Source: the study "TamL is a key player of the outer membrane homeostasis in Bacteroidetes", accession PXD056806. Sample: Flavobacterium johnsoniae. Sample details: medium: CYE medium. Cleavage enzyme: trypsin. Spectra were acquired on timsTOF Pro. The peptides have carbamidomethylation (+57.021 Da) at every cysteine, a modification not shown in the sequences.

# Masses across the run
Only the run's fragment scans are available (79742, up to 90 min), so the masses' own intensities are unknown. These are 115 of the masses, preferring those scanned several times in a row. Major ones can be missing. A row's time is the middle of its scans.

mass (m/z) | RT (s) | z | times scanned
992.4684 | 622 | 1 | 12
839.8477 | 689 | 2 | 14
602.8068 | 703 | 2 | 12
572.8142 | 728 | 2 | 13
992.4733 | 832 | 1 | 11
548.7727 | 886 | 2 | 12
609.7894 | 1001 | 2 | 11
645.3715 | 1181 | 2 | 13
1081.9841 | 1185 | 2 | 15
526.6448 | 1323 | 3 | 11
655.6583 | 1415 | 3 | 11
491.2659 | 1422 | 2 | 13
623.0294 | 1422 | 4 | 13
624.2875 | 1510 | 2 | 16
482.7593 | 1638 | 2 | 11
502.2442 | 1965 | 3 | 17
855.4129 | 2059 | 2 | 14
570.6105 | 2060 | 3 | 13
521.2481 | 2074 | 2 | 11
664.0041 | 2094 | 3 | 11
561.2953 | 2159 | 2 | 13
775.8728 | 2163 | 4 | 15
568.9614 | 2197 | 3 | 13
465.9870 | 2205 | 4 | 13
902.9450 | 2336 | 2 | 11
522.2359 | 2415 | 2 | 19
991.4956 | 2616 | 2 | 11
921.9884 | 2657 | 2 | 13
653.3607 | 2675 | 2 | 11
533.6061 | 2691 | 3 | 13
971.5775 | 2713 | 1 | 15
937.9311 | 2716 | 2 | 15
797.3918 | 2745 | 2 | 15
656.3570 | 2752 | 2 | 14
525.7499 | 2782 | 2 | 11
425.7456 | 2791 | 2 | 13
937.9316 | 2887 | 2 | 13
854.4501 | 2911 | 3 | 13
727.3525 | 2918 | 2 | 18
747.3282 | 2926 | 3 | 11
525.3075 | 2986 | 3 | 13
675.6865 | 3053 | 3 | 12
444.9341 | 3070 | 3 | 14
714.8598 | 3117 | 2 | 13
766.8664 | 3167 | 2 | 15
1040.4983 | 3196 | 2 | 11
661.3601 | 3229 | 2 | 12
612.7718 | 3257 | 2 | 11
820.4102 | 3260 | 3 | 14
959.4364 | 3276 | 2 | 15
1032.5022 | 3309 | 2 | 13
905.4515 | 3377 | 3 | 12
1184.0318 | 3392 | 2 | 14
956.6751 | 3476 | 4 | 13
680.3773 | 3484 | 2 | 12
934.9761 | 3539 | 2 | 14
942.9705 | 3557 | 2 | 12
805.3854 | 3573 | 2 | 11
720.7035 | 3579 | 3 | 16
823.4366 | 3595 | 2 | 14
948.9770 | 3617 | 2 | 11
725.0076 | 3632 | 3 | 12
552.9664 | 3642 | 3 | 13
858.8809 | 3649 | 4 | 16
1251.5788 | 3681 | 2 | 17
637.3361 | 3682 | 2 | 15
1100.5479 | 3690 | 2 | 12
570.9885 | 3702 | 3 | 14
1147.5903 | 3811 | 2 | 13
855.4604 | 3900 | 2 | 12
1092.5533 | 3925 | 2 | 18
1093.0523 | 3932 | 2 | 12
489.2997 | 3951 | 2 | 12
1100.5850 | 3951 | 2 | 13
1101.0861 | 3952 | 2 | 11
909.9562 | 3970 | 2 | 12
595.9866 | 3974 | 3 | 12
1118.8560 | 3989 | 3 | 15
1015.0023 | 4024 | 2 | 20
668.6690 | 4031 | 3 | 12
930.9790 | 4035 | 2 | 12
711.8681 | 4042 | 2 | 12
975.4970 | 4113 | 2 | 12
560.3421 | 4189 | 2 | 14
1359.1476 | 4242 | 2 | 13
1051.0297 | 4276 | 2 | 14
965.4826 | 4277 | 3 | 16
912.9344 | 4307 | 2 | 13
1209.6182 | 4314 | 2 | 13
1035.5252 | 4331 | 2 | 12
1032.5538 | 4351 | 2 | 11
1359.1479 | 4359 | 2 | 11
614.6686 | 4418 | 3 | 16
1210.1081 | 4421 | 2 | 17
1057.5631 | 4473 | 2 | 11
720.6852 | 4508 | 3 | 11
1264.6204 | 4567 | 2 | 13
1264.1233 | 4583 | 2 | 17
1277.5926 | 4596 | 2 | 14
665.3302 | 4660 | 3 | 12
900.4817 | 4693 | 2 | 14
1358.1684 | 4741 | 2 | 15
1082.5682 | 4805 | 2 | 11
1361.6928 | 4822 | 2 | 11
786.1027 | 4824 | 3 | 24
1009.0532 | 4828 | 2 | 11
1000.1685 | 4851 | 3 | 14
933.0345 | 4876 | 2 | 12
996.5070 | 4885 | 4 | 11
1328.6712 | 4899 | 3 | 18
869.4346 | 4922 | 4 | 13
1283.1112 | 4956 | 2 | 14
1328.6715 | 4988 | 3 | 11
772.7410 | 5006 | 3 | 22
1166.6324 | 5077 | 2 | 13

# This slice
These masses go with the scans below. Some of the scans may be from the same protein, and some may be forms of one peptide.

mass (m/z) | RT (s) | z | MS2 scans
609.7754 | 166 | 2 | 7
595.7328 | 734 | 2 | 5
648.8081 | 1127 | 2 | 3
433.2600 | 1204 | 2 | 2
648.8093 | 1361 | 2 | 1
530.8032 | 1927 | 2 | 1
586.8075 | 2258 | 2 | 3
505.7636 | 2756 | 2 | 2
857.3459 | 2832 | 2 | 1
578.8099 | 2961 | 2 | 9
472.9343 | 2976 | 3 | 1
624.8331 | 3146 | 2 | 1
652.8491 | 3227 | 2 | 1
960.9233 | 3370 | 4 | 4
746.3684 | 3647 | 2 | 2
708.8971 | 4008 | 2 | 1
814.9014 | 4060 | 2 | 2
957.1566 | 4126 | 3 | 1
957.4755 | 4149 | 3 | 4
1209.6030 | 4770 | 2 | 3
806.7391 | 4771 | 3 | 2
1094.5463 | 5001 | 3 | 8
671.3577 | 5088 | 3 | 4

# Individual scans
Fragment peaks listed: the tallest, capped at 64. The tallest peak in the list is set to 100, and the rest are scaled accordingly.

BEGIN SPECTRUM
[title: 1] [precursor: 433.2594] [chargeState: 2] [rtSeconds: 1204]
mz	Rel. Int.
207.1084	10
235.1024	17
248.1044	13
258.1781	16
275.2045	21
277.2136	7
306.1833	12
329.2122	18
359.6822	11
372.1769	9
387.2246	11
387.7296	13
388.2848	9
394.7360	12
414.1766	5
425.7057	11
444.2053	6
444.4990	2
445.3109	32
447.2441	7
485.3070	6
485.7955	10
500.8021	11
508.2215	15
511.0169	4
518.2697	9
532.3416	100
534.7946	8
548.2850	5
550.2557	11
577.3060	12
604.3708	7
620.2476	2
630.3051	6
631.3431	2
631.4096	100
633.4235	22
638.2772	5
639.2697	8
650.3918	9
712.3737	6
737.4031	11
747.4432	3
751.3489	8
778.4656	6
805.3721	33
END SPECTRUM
Assigned peaks: 532.3416 = y5, 631.4096 = y6, 445.3109 = y4, 275.2045 = y2, 258.1781 = y2-NH3, 306.1833 = a3, 207.1084 = a2, 388.2848 = y3
Possible sequences:
1. SFVSGLKK (confidence 99%)
From: 4Fe-4S ferredoxin, iron-sulfur binding domain protein (Fjoh_1635, A5FJF2)

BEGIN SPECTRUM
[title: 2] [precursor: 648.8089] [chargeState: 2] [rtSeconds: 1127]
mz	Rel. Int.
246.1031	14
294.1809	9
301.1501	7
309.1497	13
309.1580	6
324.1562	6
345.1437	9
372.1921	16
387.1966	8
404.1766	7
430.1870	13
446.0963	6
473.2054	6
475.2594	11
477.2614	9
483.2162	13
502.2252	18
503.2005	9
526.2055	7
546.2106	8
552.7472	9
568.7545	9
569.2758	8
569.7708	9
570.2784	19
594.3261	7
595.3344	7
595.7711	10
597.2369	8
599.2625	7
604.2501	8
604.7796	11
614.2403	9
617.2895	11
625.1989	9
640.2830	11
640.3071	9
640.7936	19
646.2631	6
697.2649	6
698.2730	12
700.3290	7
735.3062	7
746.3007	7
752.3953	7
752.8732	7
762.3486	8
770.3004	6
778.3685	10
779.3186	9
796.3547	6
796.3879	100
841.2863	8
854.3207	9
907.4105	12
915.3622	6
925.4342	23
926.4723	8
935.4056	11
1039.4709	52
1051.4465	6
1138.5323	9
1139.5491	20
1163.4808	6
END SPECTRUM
Assigned peaks: -
Possible sequences: unknown

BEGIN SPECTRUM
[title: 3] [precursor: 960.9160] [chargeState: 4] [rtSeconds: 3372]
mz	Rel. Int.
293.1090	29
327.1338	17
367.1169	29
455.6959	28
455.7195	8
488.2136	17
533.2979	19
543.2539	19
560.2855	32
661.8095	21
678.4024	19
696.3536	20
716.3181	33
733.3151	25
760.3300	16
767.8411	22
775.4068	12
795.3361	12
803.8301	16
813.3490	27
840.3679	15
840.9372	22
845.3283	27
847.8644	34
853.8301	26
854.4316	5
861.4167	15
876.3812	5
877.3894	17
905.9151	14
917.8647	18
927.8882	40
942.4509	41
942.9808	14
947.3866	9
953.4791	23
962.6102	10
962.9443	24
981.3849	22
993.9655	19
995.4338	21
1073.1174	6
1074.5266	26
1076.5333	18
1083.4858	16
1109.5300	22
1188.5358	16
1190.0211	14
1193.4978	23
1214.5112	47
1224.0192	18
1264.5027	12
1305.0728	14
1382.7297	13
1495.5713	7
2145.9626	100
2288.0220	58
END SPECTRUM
Assigned peaks: 927.8882 = b17++, 847.8644 = b16++, 716.3181 = y20+++, 560.2855 = y10++, 1074.5266 = b10, 733.3151 = b13++, 1193.4978 = b23-NH3++, 767.8411 = b14-H2O++, 533.2979 = y5, 993.9655 = y19++, 803.8301 = b15-NH3++, 1188.5358 = y23++, 775.4068 = b7
Possible sequences:
1. VVGKDEFNNACACSAACSSGAM(ox)VFGDVN(deam)DKESEVAK (confidence 50%)
2. something else (confidence 50%)
From: 4Fe-4S ferredoxin, iron-sulfur binding domain protein (Fjoh_1635, A5FJF2), if the peptide is right

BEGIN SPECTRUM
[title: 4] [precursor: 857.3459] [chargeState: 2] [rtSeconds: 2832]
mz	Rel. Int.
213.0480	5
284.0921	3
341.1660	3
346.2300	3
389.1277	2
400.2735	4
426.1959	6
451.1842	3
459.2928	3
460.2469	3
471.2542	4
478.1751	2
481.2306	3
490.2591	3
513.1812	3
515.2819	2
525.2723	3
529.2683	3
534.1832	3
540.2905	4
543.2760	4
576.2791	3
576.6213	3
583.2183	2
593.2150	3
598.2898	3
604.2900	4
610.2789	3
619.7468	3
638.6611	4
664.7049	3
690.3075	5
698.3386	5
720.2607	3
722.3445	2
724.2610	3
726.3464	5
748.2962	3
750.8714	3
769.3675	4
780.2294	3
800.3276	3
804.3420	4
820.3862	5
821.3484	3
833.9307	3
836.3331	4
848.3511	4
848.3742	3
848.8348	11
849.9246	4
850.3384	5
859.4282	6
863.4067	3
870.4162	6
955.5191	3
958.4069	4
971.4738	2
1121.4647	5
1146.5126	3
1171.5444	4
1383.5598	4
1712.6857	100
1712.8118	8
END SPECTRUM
Assigned peaks: 848.8348 = precursor-NH3++, 690.3075 = y6, 1121.4647 = y9, 1383.5598 = y11, 848.3511 = precursor-H2O++, 958.4069 = y8, 460.2469 = y4, 800.3276 = y13++, 821.3484 = y7, 748.2962 = y12-NH3++, 593.2150 = b5
Possible sequences:
1. NSEFDYHMN(deam)DDLGR (confidence 75%)
2. something else (confidence 25%)
From: 4Fe-4S ferredoxin, iron-sulfur binding domain protein (Fjoh_1635, A5FJF2), if the peptide is right

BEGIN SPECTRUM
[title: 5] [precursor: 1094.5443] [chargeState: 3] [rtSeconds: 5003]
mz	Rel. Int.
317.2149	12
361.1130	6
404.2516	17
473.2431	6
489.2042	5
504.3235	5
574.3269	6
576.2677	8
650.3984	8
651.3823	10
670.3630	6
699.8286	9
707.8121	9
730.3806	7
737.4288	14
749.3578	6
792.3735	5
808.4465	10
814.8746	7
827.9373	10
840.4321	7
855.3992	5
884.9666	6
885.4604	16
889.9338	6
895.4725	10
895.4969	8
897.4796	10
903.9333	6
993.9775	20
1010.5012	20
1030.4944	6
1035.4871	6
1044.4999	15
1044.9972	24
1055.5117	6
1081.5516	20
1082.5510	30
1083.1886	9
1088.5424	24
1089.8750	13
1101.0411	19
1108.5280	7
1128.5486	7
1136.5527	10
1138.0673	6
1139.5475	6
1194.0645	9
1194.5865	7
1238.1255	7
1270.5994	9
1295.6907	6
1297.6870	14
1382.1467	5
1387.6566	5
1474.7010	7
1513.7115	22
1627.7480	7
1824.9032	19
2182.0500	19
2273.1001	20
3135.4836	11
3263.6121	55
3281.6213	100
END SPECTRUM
Assigned peaks: 3281.6213 = precursor, 1088.5424 = precursor-H2O+++, 1044.9972 = b20++ iso1, 1513.7115 = b15, 1010.5012 = y10, 1081.5516 = y11, 993.9775 = b19++, 1101.0411 = b21++, 404.2516 = y4, 1044.4999 = b20++, 737.4288 = y7, 317.2149 = y3, 3135.4836 = b31, 1136.5527 = b22++, 808.4465 = y8, 827.9373 = y16++, 1194.0645 = b23++, 1270.5994 = b12, 895.4969 = y9, 650.3984 = y6, 1627.7480 = b16, 1474.7010 = b29-NH3++, 574.3269 = int(PVYTL), 1295.6907 = y13, 1035.4871 = b20-H2O++, 1139.5475 = b11, 361.1130 = b3, 884.9666 = y17++, 903.9333 = b18-NH3++
Possible sequences:
1. DMNAGSVHTLIMSGVNPVYTLADSASFVSGLK (confidence 99%)
From: 4Fe-4S ferredoxin, iron-sulfur binding domain protein (Fjoh_1635, A5FJF2)

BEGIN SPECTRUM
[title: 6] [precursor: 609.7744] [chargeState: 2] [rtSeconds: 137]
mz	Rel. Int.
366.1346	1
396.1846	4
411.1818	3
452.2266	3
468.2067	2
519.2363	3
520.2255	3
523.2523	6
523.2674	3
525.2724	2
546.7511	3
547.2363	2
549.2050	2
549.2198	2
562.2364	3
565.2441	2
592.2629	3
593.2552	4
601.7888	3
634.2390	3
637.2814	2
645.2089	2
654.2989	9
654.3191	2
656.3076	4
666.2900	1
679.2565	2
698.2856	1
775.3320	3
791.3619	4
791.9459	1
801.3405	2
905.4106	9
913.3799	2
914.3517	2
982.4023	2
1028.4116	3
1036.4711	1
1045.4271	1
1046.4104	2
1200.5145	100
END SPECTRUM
Assigned peaks: 905.4106 = y7, 654.2989 = y5, 791.3619 = y6, 396.1846 = y6++, 523.2674 = y4, 452.2266 = y3, 547.2363 = b5-H2O, 679.2565 = b6-NH3, 637.2814 = y5-NH3, 913.3799 = b8-NH3, 565.2441 = b5
Possible sequences:
1. QGQNHMAYNR (confidence 99%)
From: 4Fe-4S ferredoxin, iron-sulfur binding domain protein (Fjoh_1635, A5FJF2)

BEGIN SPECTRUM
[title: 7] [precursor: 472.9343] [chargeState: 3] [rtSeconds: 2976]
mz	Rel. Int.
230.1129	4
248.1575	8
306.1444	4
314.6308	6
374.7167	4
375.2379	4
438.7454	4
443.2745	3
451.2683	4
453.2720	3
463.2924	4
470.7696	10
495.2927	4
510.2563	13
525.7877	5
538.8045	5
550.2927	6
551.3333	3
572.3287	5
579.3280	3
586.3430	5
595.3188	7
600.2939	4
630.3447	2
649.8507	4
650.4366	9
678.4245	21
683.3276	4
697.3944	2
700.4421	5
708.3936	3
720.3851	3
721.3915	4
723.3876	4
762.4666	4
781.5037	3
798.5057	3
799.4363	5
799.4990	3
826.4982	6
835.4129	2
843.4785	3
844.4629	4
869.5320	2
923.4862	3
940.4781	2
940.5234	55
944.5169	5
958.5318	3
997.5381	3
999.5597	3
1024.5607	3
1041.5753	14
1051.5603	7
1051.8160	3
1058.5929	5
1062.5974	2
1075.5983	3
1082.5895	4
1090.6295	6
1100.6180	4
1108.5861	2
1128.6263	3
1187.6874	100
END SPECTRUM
Assigned peaks: 1187.6874 = y10, 678.4245 = int(PTIRPI), 510.2563 = y4, 248.1575 = y2, 1090.6295 = y9, 495.2927 = y8++, 649.8507 = y11-NH3++, 230.1129 = b2, 438.7454 = y7++, 720.3851 = y6, 697.3944 = b6
Possible sequences:
1. TQPTIRPIFDTK (confidence 99%)
From: 4Fe-4S ferredoxin, iron-sulfur binding domain protein (Fjoh_1635, A5FJF2)

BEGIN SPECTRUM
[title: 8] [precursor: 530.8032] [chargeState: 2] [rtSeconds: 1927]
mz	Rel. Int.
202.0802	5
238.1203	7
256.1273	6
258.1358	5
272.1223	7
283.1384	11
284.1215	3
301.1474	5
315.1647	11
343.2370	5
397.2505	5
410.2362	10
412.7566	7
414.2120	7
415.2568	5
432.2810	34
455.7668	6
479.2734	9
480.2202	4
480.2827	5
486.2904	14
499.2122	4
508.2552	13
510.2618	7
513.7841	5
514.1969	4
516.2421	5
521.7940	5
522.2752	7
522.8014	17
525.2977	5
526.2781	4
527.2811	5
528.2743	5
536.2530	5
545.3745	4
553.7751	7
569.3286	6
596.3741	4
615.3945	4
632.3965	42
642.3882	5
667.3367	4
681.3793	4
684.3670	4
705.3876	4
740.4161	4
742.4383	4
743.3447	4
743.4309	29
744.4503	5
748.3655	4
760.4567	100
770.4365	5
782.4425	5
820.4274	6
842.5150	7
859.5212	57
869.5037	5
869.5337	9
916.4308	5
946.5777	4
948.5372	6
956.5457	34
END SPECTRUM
Assigned peaks: 760.4567 = y7, 859.5212 = y8, 632.3965 = y6, 432.2810 = y4, 743.4309 = y7-NH3, 283.1384 = b3-H2O, 315.1647 = int(SVQ), 301.1474 = b3, 521.7940 = precursor-H2O++, 202.0802 = b2, 415.2568 = y4-NH3, 516.2421 = b5, 742.4383 = y7-H2O, 545.3745 = y5, 499.2122 = b5-NH3, 284.1215 = b3-NH3
Possible sequences:
1. NSVQSITLAK (confidence 99%)
From: 4Fe-4S ferredoxin, iron-sulfur binding domain protein (Fjoh_1635, A5FJF2)

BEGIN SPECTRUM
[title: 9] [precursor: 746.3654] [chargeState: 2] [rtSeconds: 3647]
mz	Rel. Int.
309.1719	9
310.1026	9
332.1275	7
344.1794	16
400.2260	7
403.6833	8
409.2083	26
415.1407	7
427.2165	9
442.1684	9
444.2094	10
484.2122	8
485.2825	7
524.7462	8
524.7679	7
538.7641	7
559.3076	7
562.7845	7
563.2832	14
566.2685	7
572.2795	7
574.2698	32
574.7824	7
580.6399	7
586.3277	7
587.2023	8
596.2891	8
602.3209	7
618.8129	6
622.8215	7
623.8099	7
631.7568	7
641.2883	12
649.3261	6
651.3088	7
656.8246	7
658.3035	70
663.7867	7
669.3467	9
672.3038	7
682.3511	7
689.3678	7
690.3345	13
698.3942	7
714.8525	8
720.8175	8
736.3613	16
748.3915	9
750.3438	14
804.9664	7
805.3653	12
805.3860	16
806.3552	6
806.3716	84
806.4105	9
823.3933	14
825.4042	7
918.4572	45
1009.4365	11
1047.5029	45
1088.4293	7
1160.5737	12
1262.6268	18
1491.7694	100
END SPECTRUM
Assigned peaks: 658.3035 = y6, 1047.5029 = y9, 918.4572 = y8, 574.2698 = b5, 344.1794 = int(TLE), 805.3860 = y7, 641.2883 = y6-NH3, 1160.5737 = y10, 444.2094 = y4-NH3, 669.3467 = b6-H2O, 427.2165 = b4-H2O, 572.2795 = y10-NH3++, 622.8215 = y11-NH3++
Possible sequences:
1. ETTLEIFNT(-h2o)QDAK (confidence 30%)
2. ETTLEIFNTQD(-h2o)AK (confidence 5%)
3. something else (confidence 65%)
From: 4Fe-4S ferredoxin, iron-sulfur binding domain protein (Fjoh_1635, A5FJF2), if the peptide is right

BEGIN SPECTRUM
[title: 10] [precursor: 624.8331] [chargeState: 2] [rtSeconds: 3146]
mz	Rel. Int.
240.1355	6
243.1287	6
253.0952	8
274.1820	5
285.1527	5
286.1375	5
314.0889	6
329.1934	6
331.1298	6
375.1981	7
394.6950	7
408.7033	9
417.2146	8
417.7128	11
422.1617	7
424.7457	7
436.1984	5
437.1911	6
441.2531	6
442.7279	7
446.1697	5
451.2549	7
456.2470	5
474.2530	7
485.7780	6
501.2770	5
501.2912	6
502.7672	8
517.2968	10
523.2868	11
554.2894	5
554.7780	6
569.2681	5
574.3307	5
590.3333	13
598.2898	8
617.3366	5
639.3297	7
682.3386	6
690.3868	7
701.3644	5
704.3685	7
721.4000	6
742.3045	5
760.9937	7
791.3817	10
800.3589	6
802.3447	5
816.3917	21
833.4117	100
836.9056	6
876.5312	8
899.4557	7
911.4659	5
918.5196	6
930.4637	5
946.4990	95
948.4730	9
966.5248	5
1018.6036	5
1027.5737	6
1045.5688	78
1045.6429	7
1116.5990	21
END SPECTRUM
Assigned peaks: 833.4117 = b7, 946.4990 = b8, 1045.5688 = b9, 816.3917 = b7-NH3, 1116.5990 = b10, 590.3333 = b5, 523.2868 = b9++, 408.7033 = b7-NH3++, 417.2146 = b7++, 704.3685 = b6, 1027.5737 = b9-H2O, 286.1375 = y3-NH3, 456.2470 = int(NEIV)
Possible sequences:
1. KFNLSNEIVAN (confidence 98%)
From: 4Fe-4S ferredoxin, iron-sulfur binding domain protein (Fjoh_1635, A5FJF2)

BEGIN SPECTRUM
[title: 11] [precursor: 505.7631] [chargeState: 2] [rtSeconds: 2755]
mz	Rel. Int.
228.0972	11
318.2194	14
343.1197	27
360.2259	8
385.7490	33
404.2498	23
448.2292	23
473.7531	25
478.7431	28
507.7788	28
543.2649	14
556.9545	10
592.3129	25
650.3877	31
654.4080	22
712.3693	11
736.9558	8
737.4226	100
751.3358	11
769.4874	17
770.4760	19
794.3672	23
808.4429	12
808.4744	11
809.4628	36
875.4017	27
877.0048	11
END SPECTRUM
Relative to scan 5, the neutral mass is about 2271.10 Da lighter. Recurring here: that scan's y4, y6, y7 and y8.
Assigned peaks: 737.4226 = y7, 650.3877 = y6, 343.1197 = b4-H2O, 404.2498 = y4, 808.4429 = y8, 751.3358 = b8
Possible sequences:
1. DSASFVSGLK (confidence 99%)
From: 4Fe-4S ferredoxin, iron-sulfur binding domain protein (Fjoh_1635, A5FJF2)

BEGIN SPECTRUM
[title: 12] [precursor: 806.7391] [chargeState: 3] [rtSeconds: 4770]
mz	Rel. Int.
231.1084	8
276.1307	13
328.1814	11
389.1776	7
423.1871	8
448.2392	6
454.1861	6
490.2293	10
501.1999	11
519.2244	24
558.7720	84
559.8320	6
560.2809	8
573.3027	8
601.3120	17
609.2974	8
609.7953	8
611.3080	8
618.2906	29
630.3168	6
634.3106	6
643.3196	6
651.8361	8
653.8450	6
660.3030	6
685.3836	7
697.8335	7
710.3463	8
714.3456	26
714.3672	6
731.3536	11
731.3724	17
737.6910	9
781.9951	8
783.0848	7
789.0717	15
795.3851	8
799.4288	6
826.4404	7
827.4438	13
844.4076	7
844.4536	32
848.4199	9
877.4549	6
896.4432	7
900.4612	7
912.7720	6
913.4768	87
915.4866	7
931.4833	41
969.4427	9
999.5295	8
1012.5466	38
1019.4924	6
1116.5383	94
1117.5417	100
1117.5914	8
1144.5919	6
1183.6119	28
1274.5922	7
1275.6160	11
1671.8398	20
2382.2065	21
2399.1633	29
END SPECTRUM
Assigned peaks: 1117.5417 = y9 iso1, 1116.5383 = y9, 913.4768 = b8-H2O, 558.7720 = y9++, 931.4833 = b8, 1012.5466 = b9-H2O, 844.4536 = b7, 618.2906 = b5, 1183.6119 = b11-H2O, 714.3456 = b6-NH3, 519.2244 = b4, 731.3724 = b6, 276.1307 = b2, 827.4438 = b7-NH3, 501.1999 = b4-H2O, 490.2293 = int(FQDV), 848.4199 = y6, 609.7953 = y10++ iso1, 609.2974 = y10++, 1274.5922 = y11, 844.4076 = y15++, 826.4404 = b7-H2O, 1144.5919 = b10, 1019.4924 = y8
Possible sequences:
1. QFQDVLLSVNGTPGNFYDYLK (confidence 99%)
From: 4Fe-4S ferredoxin, iron-sulfur binding domain protein (Fjoh_1635, A5FJF2)

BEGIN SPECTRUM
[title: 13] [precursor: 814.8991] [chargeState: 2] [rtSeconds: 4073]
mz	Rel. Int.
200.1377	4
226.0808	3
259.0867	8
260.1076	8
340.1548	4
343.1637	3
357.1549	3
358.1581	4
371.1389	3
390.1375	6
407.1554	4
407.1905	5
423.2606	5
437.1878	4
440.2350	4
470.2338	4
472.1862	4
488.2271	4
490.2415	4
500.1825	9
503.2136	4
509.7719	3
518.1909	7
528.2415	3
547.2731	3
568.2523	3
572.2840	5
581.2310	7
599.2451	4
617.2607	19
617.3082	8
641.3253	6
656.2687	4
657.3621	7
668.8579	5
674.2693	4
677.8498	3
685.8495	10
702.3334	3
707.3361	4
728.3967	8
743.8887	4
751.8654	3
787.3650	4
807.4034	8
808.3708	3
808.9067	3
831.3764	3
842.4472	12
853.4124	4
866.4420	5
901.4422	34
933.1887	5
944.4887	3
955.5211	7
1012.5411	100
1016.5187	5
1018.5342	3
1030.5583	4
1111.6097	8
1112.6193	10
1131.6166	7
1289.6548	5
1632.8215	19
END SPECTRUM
Assigned peaks: 1012.5411 = y9, 617.2607 = b5, 842.4472 = y7, 685.8495 = y12++, 1112.6193 = y10 iso1, 500.1825 = b4-H2O, 728.3967 = y6, 260.1076 = int(MQ), 1111.6097 = y10, 518.1909 = b4, 955.5211 = y8, 657.3621 = y5, 390.1375 = b3, 423.2606 = y3, 787.3650 = b7, 599.2451 = b5-H2O, 656.2687 = b6-H2O, 674.2693 = b6
Possible sequences:
1. EEMQVGINAYALYK (confidence 50%)
2. EEMQVGLNAYALYK (confidence 50%)
From: 4Fe-4S ferredoxin, iron-sulfur binding domain protein (Fjoh_1635, A5FJF2)

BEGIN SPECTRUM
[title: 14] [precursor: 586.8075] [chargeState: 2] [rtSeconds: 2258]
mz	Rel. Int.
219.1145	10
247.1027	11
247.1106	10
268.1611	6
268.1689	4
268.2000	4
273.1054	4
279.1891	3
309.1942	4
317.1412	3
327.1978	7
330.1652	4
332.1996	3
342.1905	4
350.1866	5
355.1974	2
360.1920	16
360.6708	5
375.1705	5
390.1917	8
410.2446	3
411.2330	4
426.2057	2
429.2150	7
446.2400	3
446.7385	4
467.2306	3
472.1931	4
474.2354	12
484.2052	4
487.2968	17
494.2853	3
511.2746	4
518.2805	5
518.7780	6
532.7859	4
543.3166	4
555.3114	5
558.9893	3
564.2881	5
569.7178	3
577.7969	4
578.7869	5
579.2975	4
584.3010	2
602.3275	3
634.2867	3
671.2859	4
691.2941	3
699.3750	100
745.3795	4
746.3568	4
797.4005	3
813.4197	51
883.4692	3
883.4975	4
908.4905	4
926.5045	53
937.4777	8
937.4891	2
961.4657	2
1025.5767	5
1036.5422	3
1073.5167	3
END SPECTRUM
Assigned peaks: 699.3750 = y6, 926.5045 = y8, 813.4197 = y7, 487.2968 = y4, 360.1920 = b3, 474.2354 = b4, 219.1145 = a2, 247.1106 = b2, 350.1866 = y6++, 1025.5767 = y9, 577.7969 = precursor-H2O++, 908.4905 = y8-H2O, 446.2400 = a4, 602.3275 = y5, 332.1996 = a3
Possible sequences:
1. M(ox)VLNPDVNVR (confidence 99%)
From: 4Fe-4S ferredoxin, iron-sulfur binding domain protein (Fjoh_1635, A5FJF2)

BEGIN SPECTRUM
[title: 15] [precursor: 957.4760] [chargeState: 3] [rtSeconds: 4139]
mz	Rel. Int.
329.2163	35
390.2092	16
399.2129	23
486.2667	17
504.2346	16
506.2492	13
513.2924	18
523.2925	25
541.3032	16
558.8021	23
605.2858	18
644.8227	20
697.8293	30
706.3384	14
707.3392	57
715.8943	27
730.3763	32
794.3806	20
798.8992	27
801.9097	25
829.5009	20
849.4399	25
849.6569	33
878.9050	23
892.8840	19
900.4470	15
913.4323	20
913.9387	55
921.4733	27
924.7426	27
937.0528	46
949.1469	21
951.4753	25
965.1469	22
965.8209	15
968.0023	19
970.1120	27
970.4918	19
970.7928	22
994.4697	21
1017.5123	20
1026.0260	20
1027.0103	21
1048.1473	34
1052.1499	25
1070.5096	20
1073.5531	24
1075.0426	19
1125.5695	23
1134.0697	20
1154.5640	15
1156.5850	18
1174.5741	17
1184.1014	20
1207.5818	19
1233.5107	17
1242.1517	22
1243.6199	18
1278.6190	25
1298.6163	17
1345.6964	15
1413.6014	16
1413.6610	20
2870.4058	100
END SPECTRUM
Assigned peaks: 2870.4058 = precursor, 707.3392 = y14++, 523.2925 = b9++, 951.4753 = precursor-H2O+++, 558.8021 = b10++, 1184.1014 = b23++, 1413.6610 = y14, 913.4323 = y19++, 1017.5123 = b20-H2O++, 1075.0426 = y22-H2O++, 605.2858 = y6, 1298.6163 = y13, 486.2667 = b4-NH3, 390.2092 = b3, 504.2346 = y5, 1154.5640 = y11, 706.3384 = y7
Possible sequences:
1. KFNLSNEIVANGGLN(deam)GSYATITTADGNK (confidence 60%)
2. KFNLSNEIVAN(deam)GGLNGSYATITTADGNK (confidence 25%)
3. something else (confidence 15%)
From: 4Fe-4S ferredoxin, iron-sulfur binding domain protein (Fjoh_1635, A5FJF2)

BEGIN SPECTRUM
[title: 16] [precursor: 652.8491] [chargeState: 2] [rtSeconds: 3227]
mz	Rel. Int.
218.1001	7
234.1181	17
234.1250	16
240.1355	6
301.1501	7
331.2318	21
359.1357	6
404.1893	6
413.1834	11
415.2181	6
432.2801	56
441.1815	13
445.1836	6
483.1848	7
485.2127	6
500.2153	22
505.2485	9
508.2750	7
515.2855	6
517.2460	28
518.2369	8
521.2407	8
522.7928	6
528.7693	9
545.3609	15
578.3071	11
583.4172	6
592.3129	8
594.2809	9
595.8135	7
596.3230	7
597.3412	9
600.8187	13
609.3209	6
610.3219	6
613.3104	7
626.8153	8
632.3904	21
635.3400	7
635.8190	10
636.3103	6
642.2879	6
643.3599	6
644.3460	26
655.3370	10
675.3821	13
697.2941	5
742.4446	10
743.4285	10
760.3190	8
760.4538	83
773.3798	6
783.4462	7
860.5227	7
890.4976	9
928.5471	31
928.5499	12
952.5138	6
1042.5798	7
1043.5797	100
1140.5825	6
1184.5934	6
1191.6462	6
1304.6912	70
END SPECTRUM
Relative to scan 8, the neutral mass is about 244.09 Da heavier. Recurring here: that scan's y4, y5, y6 and y7. Moved by the same mass: scan 8's b5 to 760.3190 (b7 here).
Assigned peaks: 1043.5797 = y10, 760.4538 = y7, 432.2801 = y4, 928.5471 = y9-H2O, 331.2318 = y3, 632.3904 = y6, 234.1250 = a2, 545.3609 = y5, 743.4285 = y7-NH3, 742.4446 = y7-H2O, 760.3190 = b7, 595.8135 = y11++, 1140.5825 = b11-H2O, 359.1357 = b3
Possible sequences:
1. NFN(-nh3)SVQSITLAK (confidence 50%)
2. N(-nh3)FNSVQSITLAK (confidence 15%)
3. something else (confidence 35%)
From: 4Fe-4S ferredoxin, iron-sulfur binding domain protein (Fjoh_1635, A5FJF2), if the peptide is right

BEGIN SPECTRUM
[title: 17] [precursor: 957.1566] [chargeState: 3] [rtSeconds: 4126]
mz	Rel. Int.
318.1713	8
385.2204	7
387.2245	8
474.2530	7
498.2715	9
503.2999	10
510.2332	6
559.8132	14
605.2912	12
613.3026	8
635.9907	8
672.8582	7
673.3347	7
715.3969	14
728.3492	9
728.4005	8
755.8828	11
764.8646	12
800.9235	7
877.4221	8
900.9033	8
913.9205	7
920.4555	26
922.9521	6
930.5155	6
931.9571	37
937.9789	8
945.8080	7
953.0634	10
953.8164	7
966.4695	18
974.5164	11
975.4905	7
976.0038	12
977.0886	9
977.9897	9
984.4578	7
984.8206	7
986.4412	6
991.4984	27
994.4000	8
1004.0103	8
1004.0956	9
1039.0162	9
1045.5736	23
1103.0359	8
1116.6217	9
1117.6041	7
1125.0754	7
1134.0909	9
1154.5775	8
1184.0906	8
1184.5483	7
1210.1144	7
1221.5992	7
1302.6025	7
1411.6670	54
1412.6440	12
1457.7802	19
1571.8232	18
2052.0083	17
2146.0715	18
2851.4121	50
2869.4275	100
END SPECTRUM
Assigned peaks: 2869.4275 = precursor, 991.4984 = y10, 920.4555 = y9, 1045.5736 = b9, 1457.7802 = b14, 1571.8232 = b15, 2146.0715 = b21-H2O, 966.4695 = b19-H2O++, 605.2912 = y6, 1412.6440 = y14, 503.2999 = b4, 1116.6217 = b10, 1184.0906 = y24++, 877.4221 = y18++, 387.2245 = int(ATIT), 318.1713 = y3, 1154.5775 = y11, 1210.1144 = b24-H2O++, 672.8582 = b13++, 975.4905 = b19++
Possible sequences:
1. KFNLSNEIVANGGLNGSYATITTADGNK (confidence 90%)
From: 4Fe-4S ferredoxin, iron-sulfur binding domain protein (Fjoh_1635, A5FJF2)

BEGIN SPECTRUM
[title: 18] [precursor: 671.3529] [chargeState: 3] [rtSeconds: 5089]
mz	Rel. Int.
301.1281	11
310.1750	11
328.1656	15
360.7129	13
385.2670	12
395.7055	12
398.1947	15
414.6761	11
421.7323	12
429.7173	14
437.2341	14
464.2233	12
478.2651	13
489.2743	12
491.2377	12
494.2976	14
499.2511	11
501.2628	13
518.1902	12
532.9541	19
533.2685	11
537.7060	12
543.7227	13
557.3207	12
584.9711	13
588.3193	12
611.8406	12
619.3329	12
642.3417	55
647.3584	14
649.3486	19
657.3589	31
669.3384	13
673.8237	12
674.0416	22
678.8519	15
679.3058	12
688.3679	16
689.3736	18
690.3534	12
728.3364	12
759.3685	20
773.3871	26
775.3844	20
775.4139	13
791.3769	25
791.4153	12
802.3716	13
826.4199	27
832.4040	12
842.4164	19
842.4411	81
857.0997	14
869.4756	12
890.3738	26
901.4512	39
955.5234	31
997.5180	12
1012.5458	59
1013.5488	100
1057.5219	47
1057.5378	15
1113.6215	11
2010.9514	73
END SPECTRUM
Assigned peaks: 842.4411 = y7, 1012.5458 = y9, 642.3417 = b6, 901.4512 = b8, 955.5234 = y8, 657.3589 = y5, 773.3871 = b7, 1057.5378 = b10, 494.2976 = y4, 669.3384 = b13-H2O++, 478.2651 = y8++, 518.1902 = int(EEMQ), 310.1750 = y2
Possible sequences:
1. AALKEEMQVGINAYALYK (confidence 50%)
2. AALKEEMQVGLNAYALYK (confidence 50%)
From: 4Fe-4S ferredoxin, iron-sulfur binding domain protein (Fjoh_1635, A5FJF2)

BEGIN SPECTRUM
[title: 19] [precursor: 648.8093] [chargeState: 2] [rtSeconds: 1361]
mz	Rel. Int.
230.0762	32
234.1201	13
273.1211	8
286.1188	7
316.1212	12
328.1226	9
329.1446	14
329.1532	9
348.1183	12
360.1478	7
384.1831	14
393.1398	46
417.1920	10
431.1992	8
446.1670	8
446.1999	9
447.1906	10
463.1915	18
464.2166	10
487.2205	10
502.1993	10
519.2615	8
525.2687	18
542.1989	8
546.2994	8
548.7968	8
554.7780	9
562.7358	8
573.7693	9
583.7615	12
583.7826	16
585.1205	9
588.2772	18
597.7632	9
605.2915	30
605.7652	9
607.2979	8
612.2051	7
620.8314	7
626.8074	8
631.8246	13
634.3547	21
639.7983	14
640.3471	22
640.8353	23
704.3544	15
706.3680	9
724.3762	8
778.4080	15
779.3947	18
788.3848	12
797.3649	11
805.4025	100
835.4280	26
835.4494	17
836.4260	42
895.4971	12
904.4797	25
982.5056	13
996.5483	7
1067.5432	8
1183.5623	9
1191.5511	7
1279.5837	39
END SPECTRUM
Assigned peaks: 805.4025 = y8, 393.1398 = b3, 230.0762 = b2, 605.2915 = y6, 904.4797 = y9, 525.2687 = y10-H2O++, 704.3544 = y7, 639.7983 = precursor-H2O++, 788.3848 = y8-NH3, 273.1211 = int(SNA), 1067.5432 = y10
Possible sequences:
1. DNYVTVSNADAK (confidence 85%)
2. something else (confidence 15%)
From: 4Fe-4S ferredoxin, iron-sulfur binding domain protein (Fjoh_1635, A5FJF2)

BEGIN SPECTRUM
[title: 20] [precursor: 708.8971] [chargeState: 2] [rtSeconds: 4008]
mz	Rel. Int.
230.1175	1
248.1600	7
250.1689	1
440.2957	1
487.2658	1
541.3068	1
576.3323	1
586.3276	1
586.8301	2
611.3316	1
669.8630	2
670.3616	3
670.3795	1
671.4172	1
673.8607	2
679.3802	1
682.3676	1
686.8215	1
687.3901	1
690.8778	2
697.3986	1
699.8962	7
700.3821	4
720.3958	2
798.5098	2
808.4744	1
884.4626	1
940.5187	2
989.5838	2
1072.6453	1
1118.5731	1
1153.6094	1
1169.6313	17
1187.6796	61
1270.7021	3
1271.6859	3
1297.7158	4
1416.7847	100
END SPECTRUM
The same neutral mass as scan 7, at another charge, but 17 min later. Shared peaks include that scan's b2, b6, y2, y6 and y10.
Assigned peaks: 1416.7847 = precursor, 1187.6796 = y10, 1169.6313 = b10, 699.8962 = precursor-H2O++, 248.1600 = y2, 1297.7158 = y11-H2O, 700.3821 = precursor-NH3++, 1270.7021 = b11, 989.5838 = y8, 720.3958 = y6, 679.3802 = b6-H2O, 230.1175 = b2, 541.3068 = b5, 697.3986 = b6
Possible sequences:
1. TQPTIRPIFDTK (confidence 99%)
From: 4Fe-4S ferredoxin, iron-sulfur binding domain protein (Fjoh_1635, A5FJF2)

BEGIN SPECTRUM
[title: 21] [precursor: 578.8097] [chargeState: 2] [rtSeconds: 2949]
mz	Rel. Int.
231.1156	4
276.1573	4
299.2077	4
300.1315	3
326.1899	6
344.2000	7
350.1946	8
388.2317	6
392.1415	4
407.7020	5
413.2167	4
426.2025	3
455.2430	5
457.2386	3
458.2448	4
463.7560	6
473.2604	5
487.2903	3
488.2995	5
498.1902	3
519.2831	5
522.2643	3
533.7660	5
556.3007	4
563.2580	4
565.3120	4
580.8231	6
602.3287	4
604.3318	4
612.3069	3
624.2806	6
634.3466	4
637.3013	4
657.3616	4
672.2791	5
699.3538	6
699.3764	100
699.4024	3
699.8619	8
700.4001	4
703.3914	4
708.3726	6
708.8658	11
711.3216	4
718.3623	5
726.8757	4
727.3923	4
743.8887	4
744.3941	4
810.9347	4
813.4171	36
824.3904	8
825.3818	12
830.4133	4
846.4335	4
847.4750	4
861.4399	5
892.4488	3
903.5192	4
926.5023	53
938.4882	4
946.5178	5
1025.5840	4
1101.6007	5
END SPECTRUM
Against scan 14, the neutral mass is about 16.00 Da lighter. The peaks in common include that scan's y4, y5, y6, y6++, y7, y8 and y9. Moved by the same mass: that scan's b2 to 231.1156, b3 to 344.2000, b4 to 458.2448.
Assigned peaks: 699.3764 = y6, 926.5023 = y8, 813.4171 = y7, 350.1946 = y6++, 344.2000 = b3, 326.1899 = b3-H2O, 463.7560 = y8++, 388.2317 = y3, 455.2430 = y8-NH3++, 458.2448 = b4, 602.3287 = y5, 1025.5840 = y9, 231.1156 = b2, 487.2903 = y4
Possible sequences:
1. MVLNPDVNVR (confidence 99%)
From: 4Fe-4S ferredoxin, iron-sulfur binding domain protein (Fjoh_1635, A5FJF2)

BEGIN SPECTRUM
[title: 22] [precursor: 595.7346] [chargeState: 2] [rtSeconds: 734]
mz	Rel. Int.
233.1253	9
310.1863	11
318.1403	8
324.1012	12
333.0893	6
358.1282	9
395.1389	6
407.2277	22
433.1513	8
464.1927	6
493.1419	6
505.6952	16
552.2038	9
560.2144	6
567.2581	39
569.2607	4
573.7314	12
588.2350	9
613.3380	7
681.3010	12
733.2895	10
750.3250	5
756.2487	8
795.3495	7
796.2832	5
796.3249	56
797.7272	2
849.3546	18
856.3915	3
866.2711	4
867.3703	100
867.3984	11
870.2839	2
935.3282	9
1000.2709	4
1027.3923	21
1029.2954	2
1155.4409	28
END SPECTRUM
Assigned peaks: 867.3703 = y7, 796.3249 = y6, 567.2581 = y4, 407.2277 = y3, 1027.3923 = y8, 505.6952 = y8-NH3++, 681.3010 = y5, 324.1012 = b2, 493.1419 = b4-NH3, 395.1389 = b3
Possible sequences:
1. YCAN(deam)NCPYK (confidence 90%)
2. YCANN(deam)CPYK (confidence 5%)
From: 4Fe-4S ferredoxin, iron-sulfur binding domain protein (Fjoh_1635, A5FJF2)

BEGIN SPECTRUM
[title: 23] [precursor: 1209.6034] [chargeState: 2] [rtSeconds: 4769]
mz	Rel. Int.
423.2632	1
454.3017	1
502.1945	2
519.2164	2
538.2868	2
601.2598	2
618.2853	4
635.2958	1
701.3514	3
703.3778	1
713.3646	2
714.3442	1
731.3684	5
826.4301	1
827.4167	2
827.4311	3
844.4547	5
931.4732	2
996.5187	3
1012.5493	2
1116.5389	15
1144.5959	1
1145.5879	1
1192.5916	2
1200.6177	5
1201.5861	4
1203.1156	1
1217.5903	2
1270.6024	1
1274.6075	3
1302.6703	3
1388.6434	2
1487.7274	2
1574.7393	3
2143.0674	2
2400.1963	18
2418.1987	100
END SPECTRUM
The same neutral mass as scan 12, at another charge and at about the same time. Shared peaks include scan 12's b4, b5, b6, b7, b8, b10, y9 and y11.
Assigned peaks: 2418.1987 = precursor, 1116.5389 = y9, 731.3684 = b6, 1200.6177 = precursor-H2O++, 844.4547 = b7, 618.2853 = b5, 1302.6703 = b12, 827.4311 = b7-NH3, 1574.7393 = y14, 1274.6075 = y11, 701.3514 = y5, 519.2164 = b4, 1217.5903 = y10, 713.3646 = b6-H2O, 931.4732 = b8, 1012.5493 = b9-H2O, 2143.0674 = y19, 502.1945 = b4-NH3, 601.2598 = b5-NH3, 538.2868 = y4, 1388.6434 = y12, 1487.7274 = y13, 826.4301 = b7-H2O, 714.3442 = b6-NH3, 423.2632 = y3, 1145.5879 = y20++, 703.3778 = a6, 1144.5959 = b10
Possible sequences:
1. QFQDVLLSVNGTPGNFYDYLK (confidence 99%)
From: 4Fe-4S ferredoxin, iron-sulfur binding domain protein (Fjoh_1635, A5FJF2)

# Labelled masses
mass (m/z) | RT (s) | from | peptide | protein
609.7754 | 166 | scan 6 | QGQNHMAYNR | 4Fe-4S ferredoxin, iron-sulfur binding domain protein (A5FJF2)
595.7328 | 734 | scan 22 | YCAN(deam)NCPYK (site uncertain) | 4Fe-4S ferredoxin, iron-sulfur binding domain protein (A5FJF2)
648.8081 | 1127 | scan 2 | unknown | -
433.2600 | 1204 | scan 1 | SFVSGLKK | 4Fe-4S ferredoxin, iron-sulfur binding domain protein (A5FJF2)
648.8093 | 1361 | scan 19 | DNYVTVSNADAK | 4Fe-4S ferredoxin, iron-sulfur binding domain protein (A5FJF2)
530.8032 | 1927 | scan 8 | NSVQSITLAK | 4Fe-4S ferredoxin, iron-sulfur binding domain protein (A5FJF2)
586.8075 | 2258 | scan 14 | M(ox)VLNPDVNVR | 4Fe-4S ferredoxin, iron-sulfur binding domain protein (A5FJF2)
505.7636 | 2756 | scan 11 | DSASFVSGLK | 4Fe-4S ferredoxin, iron-sulfur binding domain protein (A5FJF2)
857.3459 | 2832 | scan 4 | NSEFDYHMN(deam)DDLGR (uncertain) | 4Fe-4S ferredoxin, iron-sulfur binding domain protein (A5FJF2), if the peptide is right
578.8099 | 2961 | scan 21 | MVLNPDVNVR | 4Fe-4S ferredoxin, iron-sulfur binding domain protein (A5FJF2)
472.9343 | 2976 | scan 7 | TQPTIRPIFDTK | 4Fe-4S ferredoxin, iron-sulfur binding domain protein (A5FJF2)
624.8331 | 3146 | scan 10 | KFNLSNEIVAN | 4Fe-4S ferredoxin, iron-sulfur binding domain protein (A5FJF2)
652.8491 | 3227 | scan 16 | NFN(-nh3)SVQSITLAK (uncertain) | 4Fe-4S ferredoxin, iron-sulfur binding domain protein (A5FJF2), if the peptide is right
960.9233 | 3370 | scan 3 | VVGKDEFNNACACSAACSSGAM(ox)VFGDVN(deam)DKESEVAK (only a guess) | 4Fe-4S ferredoxin, iron-sulfur binding domain protein (A5FJF2), if the peptide is right
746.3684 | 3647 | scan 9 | ETTLEIFNT(-h2o)QDAK (only a guess) | 4Fe-4S ferredoxin, iron-sulfur binding domain protein (A5FJF2), if the peptide is right
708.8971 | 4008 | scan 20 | TQPTIRPIFDTK | 4Fe-4S ferredoxin, iron-sulfur binding domain protein (A5FJF2)
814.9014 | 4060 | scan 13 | EEMQVGINAYALYK (I or L uncertain) | 4Fe-4S ferredoxin, iron-sulfur binding domain protein (A5FJF2)
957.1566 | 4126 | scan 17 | KFNLSNEIVANGGLNGSYATITTADGNK | 4Fe-4S ferredoxin, iron-sulfur binding domain protein (A5FJF2)
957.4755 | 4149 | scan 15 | KFNLSNEIVANGGLN(deam)GSYATITTADGNK (site uncertain) | 4Fe-4S ferredoxin, iron-sulfur binding domain protein (A5FJF2)
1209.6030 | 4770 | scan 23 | QFQDVLLSVNGTPGNFYDYLK | 4Fe-4S ferredoxin, iron-sulfur binding domain protein (A5FJF2)
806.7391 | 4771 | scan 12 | QFQDVLLSVNGTPGNFYDYLK | 4Fe-4S ferredoxin, iron-sulfur binding domain protein (A5FJF2)
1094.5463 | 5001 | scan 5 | DMNAGSVHTLIMSGVNPVYTLADSASFVSGLK | 4Fe-4S ferredoxin, iron-sulfur binding domain protein (A5FJF2)
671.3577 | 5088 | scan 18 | AALKEEMQVGINAYALYK (I or L uncertain) | 4Fe-4S ferredoxin, iron-sulfur binding domain protein (A5FJF2)

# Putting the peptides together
- Scans 1, 5, 6, 7, 8, 10, 11, 12, 13, 14, 15, 17, 18, 19, 20, 21, 22 and 23: 14 peptides of 4Fe-4S ferredoxin, iron-sulfur binding domain protein (Fjoh_1635, A5FJF2). These scans cover residues 395-427, 471-503, 588-627, 654-671, 674-683, 869-878, 884-892 and 918-927 of its 1019 residues. Scans 3, 4, 9 and 16 may belong here too.